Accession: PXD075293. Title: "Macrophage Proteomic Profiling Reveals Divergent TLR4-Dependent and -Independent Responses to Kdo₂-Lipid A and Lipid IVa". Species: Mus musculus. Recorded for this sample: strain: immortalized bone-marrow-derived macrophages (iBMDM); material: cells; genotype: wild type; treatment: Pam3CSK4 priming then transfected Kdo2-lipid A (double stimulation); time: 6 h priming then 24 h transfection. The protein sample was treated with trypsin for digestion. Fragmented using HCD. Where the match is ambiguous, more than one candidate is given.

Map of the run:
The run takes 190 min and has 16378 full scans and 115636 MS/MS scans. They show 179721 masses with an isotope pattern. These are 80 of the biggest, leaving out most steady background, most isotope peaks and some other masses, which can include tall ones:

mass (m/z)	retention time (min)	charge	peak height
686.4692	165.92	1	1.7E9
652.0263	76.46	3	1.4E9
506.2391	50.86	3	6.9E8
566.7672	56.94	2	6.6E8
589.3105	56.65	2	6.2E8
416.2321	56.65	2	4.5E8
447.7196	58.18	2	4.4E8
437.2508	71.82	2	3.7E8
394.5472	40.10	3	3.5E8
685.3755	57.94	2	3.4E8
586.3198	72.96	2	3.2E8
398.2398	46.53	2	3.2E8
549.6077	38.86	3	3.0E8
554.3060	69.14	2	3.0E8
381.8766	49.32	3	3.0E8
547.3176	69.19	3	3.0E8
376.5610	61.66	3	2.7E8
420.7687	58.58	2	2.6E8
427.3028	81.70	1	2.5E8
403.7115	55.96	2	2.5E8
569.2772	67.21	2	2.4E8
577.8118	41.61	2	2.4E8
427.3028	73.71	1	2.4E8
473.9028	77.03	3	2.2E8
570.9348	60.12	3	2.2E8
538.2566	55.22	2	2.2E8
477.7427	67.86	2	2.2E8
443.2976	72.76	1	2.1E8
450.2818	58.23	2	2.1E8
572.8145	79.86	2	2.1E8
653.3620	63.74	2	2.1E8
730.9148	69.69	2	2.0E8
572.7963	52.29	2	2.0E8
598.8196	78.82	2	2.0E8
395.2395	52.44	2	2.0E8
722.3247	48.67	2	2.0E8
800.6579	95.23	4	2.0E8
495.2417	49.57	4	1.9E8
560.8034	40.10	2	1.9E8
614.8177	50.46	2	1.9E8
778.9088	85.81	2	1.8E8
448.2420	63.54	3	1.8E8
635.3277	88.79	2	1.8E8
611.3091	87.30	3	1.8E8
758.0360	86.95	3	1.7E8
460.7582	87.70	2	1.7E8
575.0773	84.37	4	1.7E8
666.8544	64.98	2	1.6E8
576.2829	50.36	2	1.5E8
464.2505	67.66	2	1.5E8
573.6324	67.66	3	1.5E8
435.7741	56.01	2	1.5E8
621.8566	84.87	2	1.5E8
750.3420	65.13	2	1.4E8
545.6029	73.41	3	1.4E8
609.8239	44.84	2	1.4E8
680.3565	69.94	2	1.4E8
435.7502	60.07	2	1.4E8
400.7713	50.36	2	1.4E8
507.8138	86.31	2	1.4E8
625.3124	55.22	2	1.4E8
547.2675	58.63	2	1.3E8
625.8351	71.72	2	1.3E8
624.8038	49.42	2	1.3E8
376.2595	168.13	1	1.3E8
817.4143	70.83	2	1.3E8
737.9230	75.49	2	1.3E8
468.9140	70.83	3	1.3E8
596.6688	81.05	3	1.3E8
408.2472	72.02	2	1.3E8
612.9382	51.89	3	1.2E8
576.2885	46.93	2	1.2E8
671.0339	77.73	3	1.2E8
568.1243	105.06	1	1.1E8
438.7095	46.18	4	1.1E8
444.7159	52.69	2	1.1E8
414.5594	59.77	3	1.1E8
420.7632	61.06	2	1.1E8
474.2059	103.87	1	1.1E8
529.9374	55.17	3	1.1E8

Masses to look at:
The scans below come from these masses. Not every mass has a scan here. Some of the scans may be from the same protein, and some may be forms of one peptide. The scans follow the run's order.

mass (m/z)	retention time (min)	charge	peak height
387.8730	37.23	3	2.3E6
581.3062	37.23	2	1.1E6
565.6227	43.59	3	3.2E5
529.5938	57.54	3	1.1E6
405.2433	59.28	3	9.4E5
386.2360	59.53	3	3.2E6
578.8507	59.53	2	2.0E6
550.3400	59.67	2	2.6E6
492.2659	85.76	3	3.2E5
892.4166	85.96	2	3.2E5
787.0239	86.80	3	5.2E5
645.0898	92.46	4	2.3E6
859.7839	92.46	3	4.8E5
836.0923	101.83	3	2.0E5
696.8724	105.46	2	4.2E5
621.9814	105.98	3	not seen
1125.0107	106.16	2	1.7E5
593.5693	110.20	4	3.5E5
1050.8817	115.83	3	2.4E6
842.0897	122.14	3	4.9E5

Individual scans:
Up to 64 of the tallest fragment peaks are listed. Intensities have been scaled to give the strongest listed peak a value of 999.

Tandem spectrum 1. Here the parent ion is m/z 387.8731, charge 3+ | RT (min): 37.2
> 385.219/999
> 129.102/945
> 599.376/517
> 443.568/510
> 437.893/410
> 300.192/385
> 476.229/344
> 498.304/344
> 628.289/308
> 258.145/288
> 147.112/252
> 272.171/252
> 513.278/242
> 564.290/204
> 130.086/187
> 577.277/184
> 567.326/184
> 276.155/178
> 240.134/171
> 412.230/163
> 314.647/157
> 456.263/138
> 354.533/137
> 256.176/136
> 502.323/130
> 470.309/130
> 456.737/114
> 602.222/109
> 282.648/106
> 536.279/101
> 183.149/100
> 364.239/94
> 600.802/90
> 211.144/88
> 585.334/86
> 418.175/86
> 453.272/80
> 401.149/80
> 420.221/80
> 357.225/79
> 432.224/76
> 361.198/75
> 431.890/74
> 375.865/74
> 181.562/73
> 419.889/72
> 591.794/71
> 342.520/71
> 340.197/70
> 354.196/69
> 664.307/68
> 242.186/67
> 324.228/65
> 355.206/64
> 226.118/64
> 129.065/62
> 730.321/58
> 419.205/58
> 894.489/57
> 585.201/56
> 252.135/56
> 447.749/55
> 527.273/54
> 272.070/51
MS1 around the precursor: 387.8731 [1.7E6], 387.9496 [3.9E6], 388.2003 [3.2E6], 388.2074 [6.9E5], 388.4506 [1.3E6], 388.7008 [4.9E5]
Interpreted peaks:
256.176 b2
272.171 y2
355.206 y3-CH4SO
357.225 a3
385.219 b3
412.230 y4-CH4SO
419.205 y3
470.309 a4
476.229 y4
498.304 b4
513.278 y5-CH4SO
567.326 b5-H2O
577.277 y5
585.334 b5
664.307 y6
Interpretation: RVELSTGM(ox)PR, 99%

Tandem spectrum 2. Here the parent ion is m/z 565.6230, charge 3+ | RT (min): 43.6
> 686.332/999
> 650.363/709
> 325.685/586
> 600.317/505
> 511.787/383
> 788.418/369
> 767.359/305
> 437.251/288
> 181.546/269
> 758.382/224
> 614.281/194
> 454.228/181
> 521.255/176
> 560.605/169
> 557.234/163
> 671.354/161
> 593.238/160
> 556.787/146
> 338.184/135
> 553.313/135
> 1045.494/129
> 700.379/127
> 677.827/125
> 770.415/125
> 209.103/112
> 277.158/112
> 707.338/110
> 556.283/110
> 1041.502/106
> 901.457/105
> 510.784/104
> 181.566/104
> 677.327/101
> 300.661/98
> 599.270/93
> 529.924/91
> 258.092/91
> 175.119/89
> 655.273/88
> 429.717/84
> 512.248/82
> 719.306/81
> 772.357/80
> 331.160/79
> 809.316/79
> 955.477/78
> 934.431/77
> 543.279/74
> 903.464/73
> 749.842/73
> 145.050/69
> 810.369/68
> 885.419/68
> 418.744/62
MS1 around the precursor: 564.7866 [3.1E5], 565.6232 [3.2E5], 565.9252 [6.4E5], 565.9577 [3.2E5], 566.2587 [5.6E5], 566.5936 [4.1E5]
Interpreted peaks:
175.119 y1
277.158 y5^2
325.685 y6^2
454.228 y8^2
553.313 y5
650.363 y6
788.418 b7
1045.494 b9
Interpretation: KTQVTETPC(cam)PPPSPR, 90%

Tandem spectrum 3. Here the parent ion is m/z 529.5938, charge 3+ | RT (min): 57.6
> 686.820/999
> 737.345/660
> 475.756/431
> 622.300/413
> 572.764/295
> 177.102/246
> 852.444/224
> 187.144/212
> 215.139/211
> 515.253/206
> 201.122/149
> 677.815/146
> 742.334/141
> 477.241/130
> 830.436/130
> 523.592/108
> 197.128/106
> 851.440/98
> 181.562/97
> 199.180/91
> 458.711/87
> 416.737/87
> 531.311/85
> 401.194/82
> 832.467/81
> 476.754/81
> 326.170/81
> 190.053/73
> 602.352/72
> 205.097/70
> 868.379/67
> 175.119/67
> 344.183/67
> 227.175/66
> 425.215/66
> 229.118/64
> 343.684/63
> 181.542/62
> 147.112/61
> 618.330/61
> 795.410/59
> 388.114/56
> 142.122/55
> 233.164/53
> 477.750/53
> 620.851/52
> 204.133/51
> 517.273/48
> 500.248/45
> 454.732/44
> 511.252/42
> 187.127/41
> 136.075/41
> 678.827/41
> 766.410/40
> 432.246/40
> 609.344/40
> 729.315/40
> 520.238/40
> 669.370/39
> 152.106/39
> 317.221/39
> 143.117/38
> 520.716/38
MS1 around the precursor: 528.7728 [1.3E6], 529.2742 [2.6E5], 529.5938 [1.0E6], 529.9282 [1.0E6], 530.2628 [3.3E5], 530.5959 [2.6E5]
Interpreted peaks:
175.119 y1
187.144 a2
197.128 b2-H2O
201.122 internal EV-CO
215.139 b2
229.118 internal EV
326.170 b3-H2O
343.684 y5^2
344.183 b3
401.194 y6^2
458.711 y7^2
515.253 y8^2
523.592 precursor-H2O^3
572.764 y9^2
622.300 y10^2
677.815 y11-H2O^2
686.820 y11^2
737.345 y12^2
Interpretation: LTEVDIDDEERPR, 99%

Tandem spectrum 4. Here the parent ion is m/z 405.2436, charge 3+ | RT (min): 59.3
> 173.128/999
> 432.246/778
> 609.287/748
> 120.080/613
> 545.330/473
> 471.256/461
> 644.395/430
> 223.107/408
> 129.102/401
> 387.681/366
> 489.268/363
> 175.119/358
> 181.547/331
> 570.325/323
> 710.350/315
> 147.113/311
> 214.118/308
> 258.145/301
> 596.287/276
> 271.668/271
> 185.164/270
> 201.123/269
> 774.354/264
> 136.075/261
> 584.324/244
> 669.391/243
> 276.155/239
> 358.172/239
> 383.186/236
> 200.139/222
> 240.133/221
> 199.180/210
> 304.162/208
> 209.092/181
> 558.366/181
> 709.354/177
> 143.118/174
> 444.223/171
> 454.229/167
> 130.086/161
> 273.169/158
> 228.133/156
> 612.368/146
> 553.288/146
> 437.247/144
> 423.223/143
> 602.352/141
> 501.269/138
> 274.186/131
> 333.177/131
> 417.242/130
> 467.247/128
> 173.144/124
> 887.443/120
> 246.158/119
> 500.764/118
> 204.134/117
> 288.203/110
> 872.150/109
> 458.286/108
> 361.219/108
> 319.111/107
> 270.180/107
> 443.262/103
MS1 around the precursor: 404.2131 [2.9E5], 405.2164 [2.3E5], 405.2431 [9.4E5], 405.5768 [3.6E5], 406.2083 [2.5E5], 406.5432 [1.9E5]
Interpreted peaks:
129.102 y1-H2O
130.086 y1-NH3
147.113 y1
258.145 y2-H2O
270.180 internal VLG
273.169 y5^2
276.155 y2
358.172 b3
432.246 y4
443.262 a4
454.229 b4-NH3
471.256 b4
545.330 y5
570.325 b5
644.395 y6
669.391 b6
Interpretation: (cam)-GKDIVVLGVEK, 45%; GK(cam)DIVVLGVEK, 20%; GKD(cam)IVVLGVEK, 10%
Too few site-determining ions to place the modification firmly.

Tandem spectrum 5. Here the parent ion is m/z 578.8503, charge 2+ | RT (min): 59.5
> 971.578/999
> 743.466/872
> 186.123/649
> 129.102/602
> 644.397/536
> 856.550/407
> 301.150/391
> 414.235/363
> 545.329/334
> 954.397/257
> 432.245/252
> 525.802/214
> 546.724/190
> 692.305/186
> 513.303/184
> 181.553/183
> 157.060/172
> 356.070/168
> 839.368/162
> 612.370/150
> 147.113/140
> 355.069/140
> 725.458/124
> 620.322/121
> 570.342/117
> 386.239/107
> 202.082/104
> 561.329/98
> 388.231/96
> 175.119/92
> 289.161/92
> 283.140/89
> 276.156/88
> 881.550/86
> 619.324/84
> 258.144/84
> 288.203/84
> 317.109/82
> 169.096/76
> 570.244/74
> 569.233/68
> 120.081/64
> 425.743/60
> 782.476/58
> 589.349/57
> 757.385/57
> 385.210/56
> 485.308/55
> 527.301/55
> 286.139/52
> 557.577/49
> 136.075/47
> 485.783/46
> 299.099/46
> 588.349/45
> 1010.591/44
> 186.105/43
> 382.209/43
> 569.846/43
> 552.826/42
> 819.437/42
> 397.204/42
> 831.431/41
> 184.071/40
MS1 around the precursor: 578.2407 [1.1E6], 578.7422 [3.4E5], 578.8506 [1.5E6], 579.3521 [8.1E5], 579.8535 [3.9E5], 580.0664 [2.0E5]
Interpreted peaks:
129.102 y1-H2O
147.113 y1
169.096 b2-NH3
186.123 b2
258.144 y2-H2O
276.156 y2
283.140 b3-H2O
286.139 internal GVE
301.150 b3
386.239 a4
397.204 b4-NH3
414.235 b4
432.245 y4
485.308 a5
513.303 b5
545.329 y5
569.846 precursor-H2O^2
570.342 precursor-NH3^2
612.370 b6
644.397 y6
725.458 b7
743.466 y7
782.476 b8
856.550 y8
881.550 b9
971.578 y9
1010.591 b10
Interpretation: GKDIVVLGVEK, 99%

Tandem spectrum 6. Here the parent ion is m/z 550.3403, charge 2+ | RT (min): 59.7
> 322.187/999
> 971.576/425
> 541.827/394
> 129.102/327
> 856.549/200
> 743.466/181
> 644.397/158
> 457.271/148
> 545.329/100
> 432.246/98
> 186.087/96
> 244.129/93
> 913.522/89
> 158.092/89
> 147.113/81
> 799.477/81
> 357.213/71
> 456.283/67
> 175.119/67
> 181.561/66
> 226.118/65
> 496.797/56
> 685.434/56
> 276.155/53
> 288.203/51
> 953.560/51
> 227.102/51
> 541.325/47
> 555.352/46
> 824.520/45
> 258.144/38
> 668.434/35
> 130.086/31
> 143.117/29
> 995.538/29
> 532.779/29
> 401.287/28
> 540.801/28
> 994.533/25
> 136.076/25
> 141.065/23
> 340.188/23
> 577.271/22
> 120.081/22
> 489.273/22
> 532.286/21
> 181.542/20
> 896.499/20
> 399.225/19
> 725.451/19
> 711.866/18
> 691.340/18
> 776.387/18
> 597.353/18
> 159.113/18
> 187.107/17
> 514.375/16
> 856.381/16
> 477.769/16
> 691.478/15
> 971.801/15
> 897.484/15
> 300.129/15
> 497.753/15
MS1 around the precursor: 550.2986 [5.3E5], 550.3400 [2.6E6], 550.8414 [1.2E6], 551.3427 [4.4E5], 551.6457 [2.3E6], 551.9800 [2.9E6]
Against scan 5, the neutral mass is about 57.02 Da lighter. Shared peaks include scan 5's y1, y2, y4, y5, y6, y7, y8 and y9. Moved by the same mass: that scan's b3 to 244.129 (b2 here), b4 to 357.213 (b3 here), b5 to 456.283 (b4 here), b6 to 555.352 (b5 here), b7 to 668.434 (b6 here).
Interpreted peaks:
129.102 y1-H2O
130.086 y1-NH3
147.113 y1
226.118 b2-H2O
227.102 b2-NH3
244.129 b2
258.144 y2-H2O
276.155 y2
340.188 b3-NH3
357.213 b3
399.225 internal LGVE
432.246 y4
456.283 b4
541.827 precursor-NH3^2
545.329 y5
555.352 b5
644.397 y6
668.434 b6
725.451 b7
743.466 y7
824.520 b8
856.549 y8
953.560 b9
971.576 y9
Interpretation: KDIVVLGVEK, 99%

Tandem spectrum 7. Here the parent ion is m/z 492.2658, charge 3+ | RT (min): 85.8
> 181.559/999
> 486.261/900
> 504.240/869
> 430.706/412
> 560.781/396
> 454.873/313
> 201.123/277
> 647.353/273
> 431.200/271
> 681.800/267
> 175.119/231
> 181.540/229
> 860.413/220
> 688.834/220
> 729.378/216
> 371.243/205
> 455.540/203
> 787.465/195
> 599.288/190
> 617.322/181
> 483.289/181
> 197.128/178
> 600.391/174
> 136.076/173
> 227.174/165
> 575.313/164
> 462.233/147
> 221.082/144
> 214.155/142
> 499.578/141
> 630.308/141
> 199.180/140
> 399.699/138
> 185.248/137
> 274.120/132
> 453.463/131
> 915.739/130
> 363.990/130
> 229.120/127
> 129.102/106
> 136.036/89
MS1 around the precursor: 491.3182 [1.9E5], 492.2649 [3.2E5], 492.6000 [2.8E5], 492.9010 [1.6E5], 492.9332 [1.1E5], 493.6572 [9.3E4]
Interpreted peaks:
175.119 y1
214.155 a2
430.706 y8^2
462.233 y4
486.261 precursor-H2O^3
504.240 y9^2
560.781 y10^2
599.288 y5
617.322 y11^2
860.413 y8
Interpretation: QLILFGGFHESAR, 99%

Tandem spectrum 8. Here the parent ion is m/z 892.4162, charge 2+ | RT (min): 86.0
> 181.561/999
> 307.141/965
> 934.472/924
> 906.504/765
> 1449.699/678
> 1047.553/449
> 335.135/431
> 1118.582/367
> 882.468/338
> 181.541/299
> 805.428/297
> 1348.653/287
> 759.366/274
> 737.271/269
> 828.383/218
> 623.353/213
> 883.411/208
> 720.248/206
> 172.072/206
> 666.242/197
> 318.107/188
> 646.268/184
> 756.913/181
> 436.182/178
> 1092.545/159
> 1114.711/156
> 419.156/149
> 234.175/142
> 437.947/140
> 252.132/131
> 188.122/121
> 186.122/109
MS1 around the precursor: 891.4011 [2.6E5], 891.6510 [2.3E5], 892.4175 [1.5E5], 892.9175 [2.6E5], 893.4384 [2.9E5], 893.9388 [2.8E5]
Interpreted peaks:
172.072 b1
307.141 a2
318.107 b2-NH3
335.135 b2
419.156 b3-NH3
436.182 b3
666.242 b5
720.248 b6-NH3
737.271 b6
805.428 y7
883.411 precursor-H2O^2
934.472 y8
1047.553 y9
1118.582 y10
1348.653 y12
1449.699 y13
Interpretation: (cam)-NYTDDAIETDDLTIK, 65%

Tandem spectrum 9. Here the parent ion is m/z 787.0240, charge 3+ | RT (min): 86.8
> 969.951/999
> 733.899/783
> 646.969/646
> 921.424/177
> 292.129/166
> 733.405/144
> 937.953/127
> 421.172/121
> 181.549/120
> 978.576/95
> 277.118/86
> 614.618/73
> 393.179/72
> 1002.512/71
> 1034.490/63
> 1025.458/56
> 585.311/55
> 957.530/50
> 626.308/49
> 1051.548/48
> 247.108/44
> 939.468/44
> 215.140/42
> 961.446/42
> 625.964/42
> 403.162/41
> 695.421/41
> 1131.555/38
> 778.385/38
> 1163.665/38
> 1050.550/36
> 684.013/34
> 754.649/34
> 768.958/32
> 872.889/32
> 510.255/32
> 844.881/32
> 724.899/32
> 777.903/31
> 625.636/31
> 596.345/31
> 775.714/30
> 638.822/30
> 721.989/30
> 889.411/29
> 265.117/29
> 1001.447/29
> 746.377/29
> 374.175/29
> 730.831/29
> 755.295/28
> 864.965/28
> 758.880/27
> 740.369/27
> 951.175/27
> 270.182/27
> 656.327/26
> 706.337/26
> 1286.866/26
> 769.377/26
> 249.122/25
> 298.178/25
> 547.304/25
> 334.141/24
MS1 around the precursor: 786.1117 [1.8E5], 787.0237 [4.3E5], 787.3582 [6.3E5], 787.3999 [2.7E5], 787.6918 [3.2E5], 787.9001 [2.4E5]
Interpreted peaks:
292.129 b3
334.141 internal GFE
393.179 a4
403.162 b4-H2O
421.172 b4
547.304 y4
872.889 y14^2
921.424 y15^2
937.953 y16-CH4SO^2
939.468 y7
961.446 y16-NH3^2
969.951 y16^2
1025.458 y17-H2O^2
Interpretation: SGFEPPGDIEFEDYTQPM(ox)KR, 90%

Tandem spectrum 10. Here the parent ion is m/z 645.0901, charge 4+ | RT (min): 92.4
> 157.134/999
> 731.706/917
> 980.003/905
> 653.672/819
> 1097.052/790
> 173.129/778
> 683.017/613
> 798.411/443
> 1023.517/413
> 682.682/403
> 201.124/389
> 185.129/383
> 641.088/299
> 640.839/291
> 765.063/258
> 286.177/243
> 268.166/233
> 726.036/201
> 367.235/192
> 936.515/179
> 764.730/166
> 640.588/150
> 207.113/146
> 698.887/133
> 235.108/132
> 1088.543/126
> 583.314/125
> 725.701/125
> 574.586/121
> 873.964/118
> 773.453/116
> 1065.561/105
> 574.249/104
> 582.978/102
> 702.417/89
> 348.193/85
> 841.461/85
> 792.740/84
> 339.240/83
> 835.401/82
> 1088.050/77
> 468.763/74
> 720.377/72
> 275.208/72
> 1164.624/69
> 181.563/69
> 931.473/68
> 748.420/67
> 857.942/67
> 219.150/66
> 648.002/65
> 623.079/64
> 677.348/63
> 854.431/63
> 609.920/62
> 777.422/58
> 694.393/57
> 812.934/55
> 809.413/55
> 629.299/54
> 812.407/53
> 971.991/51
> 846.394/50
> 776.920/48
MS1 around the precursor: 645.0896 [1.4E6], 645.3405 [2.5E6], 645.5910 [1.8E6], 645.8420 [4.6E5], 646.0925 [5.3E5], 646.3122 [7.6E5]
Interpreted peaks:
157.134 a2
173.129 internal TV-CO
185.129 b2
201.124 internal TV
207.113 internal FS-CO
235.108 internal FS
268.166 b3-H2O
275.208 y2
286.177 b3
348.193 internal TVF
367.235 b4-H2O
468.763 y8^2
582.978 y15^3
583.314 y15^3 iso1
640.588 precursor-H2O^4
640.839 precursor-NH3^4
641.088 precursor-NH3^4 iso1
653.672 y17^3
682.682 y18^3
683.017 y18^3 iso1
702.417 y6
720.377 y12^2
731.706 y19^3
764.730 y20^3
765.063 y20^3 iso1
773.453 y7
776.920 y13^2
777.422 y13^2 iso1
798.411 y21^3
812.407 b15-H2O^2
873.964 y15^2
931.473 y16^2
936.515 y8
980.003 y17^2
1023.517 y18^2
1065.561 y9
1088.050 y19-H2O^2
1088.543 y19-NH3^2
1097.052 y19^2
1164.624 y10
Interpretation: AITVFSPDGHLFQVEYAQEAVKK, 99%

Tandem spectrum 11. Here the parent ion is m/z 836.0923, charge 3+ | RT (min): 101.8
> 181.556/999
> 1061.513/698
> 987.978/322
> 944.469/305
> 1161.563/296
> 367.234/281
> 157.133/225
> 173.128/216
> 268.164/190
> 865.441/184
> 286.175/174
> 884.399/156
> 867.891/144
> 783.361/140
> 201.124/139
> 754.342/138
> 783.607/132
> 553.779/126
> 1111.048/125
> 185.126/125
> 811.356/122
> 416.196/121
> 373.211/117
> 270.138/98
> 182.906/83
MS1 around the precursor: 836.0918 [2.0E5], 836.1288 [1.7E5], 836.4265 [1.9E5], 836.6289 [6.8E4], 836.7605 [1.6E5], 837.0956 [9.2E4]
Interpreted peaks:
157.133 a2
173.128 internal TV-CO
185.126 b2
201.124 internal TV
268.164 b3-H2O
286.175 b3
367.234 b4-H2O
865.441 y7
944.469 y16^2
987.978 y17^2
1061.513 y18^2
1111.048 y19^2
1161.563 y20^2
Interpretation: AITVFSPDGHLFQVEYAQE(cam)AVK, 30%

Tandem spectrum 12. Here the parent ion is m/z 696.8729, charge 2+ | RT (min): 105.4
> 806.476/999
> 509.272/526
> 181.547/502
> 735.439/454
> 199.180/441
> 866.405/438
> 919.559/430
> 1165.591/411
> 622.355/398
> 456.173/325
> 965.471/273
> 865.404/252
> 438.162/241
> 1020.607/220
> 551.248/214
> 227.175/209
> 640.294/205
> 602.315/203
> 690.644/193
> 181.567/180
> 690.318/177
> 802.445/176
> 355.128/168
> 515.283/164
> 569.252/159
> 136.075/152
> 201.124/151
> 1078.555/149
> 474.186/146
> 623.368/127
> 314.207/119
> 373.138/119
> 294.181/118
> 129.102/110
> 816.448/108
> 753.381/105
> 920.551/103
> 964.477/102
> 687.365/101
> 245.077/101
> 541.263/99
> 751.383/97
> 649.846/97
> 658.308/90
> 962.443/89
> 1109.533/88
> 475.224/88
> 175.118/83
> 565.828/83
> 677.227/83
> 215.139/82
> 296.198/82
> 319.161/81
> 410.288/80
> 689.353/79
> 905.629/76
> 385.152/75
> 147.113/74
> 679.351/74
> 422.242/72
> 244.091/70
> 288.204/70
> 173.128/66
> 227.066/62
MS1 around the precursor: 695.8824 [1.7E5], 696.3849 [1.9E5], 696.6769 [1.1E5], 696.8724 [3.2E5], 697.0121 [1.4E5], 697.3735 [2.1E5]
Interpreted peaks:
129.102 y1-H2O
147.113 y1
173.128 internal LS-CO
199.180 internal LL-CO
201.124 internal LS
215.139 internal TL
227.066 b2-H2O
227.175 internal LL
244.091 internal DQ
245.077 b2
294.181 y2
296.198 internal LLS-H2O
314.207 internal LLS
355.128 b3-H2O
373.138 b3
422.242 y3
456.173 b4-H2O
474.186 b4
509.272 y4
565.828 y10-H2O^2
569.252 b5-H2O
622.355 y5
640.294 b6-H2O
658.308 b6
735.439 y6
753.381 b7-H2O
806.476 y7
919.559 y8
1020.607 y9
Interpretation: EDQTLALLSQFK, 99%

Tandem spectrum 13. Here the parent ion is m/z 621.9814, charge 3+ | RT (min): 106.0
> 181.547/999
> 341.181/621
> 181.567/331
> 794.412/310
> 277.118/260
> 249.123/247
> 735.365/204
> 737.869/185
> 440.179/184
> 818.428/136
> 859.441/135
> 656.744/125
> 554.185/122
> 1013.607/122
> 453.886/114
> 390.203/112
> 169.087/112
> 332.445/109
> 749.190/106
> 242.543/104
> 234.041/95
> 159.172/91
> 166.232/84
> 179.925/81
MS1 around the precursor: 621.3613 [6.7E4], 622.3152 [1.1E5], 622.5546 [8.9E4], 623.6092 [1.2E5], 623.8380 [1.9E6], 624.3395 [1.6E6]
Interpreted peaks:
249.123 a2
277.118 b2
390.203 b3
737.869 y12^2
794.412 b6
Interpretation: FELYQLFSTPDYGKR, 90%

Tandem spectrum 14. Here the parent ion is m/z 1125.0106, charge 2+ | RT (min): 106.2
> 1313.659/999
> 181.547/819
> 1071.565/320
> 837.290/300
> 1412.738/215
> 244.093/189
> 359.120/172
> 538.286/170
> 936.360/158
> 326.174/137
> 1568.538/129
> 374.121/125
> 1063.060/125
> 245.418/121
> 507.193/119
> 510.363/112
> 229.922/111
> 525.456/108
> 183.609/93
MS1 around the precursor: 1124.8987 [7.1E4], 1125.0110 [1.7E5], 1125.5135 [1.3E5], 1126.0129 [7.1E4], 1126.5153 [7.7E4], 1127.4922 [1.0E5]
Interpreted peaks:
244.093 b2
359.120 b3
374.121 internal EDE
538.286 y4
837.290 b7
936.360 b8
1313.659 y11
1412.738 y12
Interpretation: NEDEEGYVPTSYVEVYLDK, 90%

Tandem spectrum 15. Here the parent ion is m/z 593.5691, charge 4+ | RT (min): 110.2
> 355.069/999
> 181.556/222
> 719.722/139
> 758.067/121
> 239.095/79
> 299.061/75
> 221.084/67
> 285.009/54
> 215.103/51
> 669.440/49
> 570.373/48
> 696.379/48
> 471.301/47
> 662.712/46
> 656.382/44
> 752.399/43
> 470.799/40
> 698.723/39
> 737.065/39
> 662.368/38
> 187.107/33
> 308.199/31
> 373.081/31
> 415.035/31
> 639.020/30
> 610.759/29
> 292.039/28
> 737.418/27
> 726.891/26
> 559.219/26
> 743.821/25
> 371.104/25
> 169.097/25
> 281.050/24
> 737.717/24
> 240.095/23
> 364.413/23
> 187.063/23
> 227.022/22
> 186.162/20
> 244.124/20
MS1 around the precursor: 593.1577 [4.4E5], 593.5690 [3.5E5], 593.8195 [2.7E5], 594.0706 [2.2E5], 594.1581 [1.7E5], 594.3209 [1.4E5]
Interpreted peaks:
187.107 a2
215.103 b2
244.124 a3
470.799 y9^2
471.301 y4
570.373 y5
656.382 y12^2
662.368 y18^3
669.440 y6
719.722 y20^3
758.067 y21^3
Interpretation: VDGDALM(ox)KDVEEIATVVVAKPR, 90%

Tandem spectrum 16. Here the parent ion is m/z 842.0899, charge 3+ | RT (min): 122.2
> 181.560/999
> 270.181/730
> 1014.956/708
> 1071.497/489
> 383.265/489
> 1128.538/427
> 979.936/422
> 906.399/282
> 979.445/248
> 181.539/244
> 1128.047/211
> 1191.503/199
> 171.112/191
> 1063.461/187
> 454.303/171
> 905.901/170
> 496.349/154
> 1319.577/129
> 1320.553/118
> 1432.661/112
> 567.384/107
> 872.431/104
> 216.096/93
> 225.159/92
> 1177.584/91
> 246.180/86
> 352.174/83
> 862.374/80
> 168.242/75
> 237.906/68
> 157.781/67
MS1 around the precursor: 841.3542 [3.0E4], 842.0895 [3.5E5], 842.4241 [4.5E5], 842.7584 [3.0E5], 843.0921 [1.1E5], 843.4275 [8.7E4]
Interpreted peaks:
171.112 b2
270.181 b3
352.174 y6^2
383.265 b4
1071.497 y18^2
1128.047 y19^2
1128.538 y19^2 iso1
1177.584 y20^2
Interpretation: VAVIQFSEDSKMEFPLNAHFSK, 60%

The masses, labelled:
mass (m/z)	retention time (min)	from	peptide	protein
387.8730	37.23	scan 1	RVELSTGM(ox)PR	Srsf7
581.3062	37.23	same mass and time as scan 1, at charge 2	RVELSTGM(ox)PR	Srsf7
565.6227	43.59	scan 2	KTQVTETPC(cam)PPPSPR	Klhdc4
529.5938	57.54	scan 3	LTEVDIDDEERPR	Cwc27
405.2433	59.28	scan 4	(cam)-GKDIVVLGVEK (only a guess)	Psma7, if the peptide is right
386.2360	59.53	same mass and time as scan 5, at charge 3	GKDIVVLGVEK	Psma7
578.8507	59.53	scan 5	GKDIVVLGVEK	Psma7
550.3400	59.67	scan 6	KDIVVLGVEK	Psma7
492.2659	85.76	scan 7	QLILFGGFHESAR	Klhdc4
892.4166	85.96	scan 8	(cam)-NYTDDAIETDDLTIK (uncertain)	Psma7, if the peptide is right
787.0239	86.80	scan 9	SGFEPPGDIEFEDYTQPM(ox)KR	Fnbp1
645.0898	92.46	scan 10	AITVFSPDGHLFQVEYAQEAVKK	Psma7 (or a close relative)
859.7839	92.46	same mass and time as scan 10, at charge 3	AITVFSPDGHLFQVEYAQEAVKK	Psma7 (or a close relative)
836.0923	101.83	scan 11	AITVFSPDGHLFQVEYAQE(cam)AVK (only a guess)	Psma7 (or a close relative), if the peptide is right
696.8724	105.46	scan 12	EDQTLALLSQFK	Cwc27
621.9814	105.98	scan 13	FELYQLFSTPDYGKR	Ubr2
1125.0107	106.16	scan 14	NEDEEGYVPTSYVEVYLDK	Fnbp1
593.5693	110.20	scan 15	VDGDALM(ox)KDVEEIATVVVAKPR	Llph
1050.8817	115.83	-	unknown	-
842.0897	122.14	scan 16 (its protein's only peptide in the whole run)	VAVIQFSEDSKMEFPLNAHFSK (uncertain)	Col6a3, if the peptide is right (rests on one peptide)

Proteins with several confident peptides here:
- Scans 2 and 7: 2 peptides of Kelch domain-containing protein 4 (Klhdc4, Q921I2). These scans cover residues 50-64 and 188-200 of its 584 residues.
- Scans 3 and 12: 2 peptides of Spliceosome-associated protein CWC27 homolog (Cwc27, Q3TKY6). These scans cover residues 144-156 and 379-390 of its 469 residues.
- Scans 5, 6 and 10: 3 peptides of Proteasome subunit alpha type-7 (Psma7, Q9Z2U0). These scans cover residues 6-28 and 37-47 of its 248 residues. 1 of the peptides could also come from a close relative. Scans 4, 8 and 11 may belong here too.
- Scans 9 and 14: 2 peptides of Formin-binding protein 1 (Fnbp1, Q80TY0). These scans cover residues 274-293 and 593-611 of its 616 residues.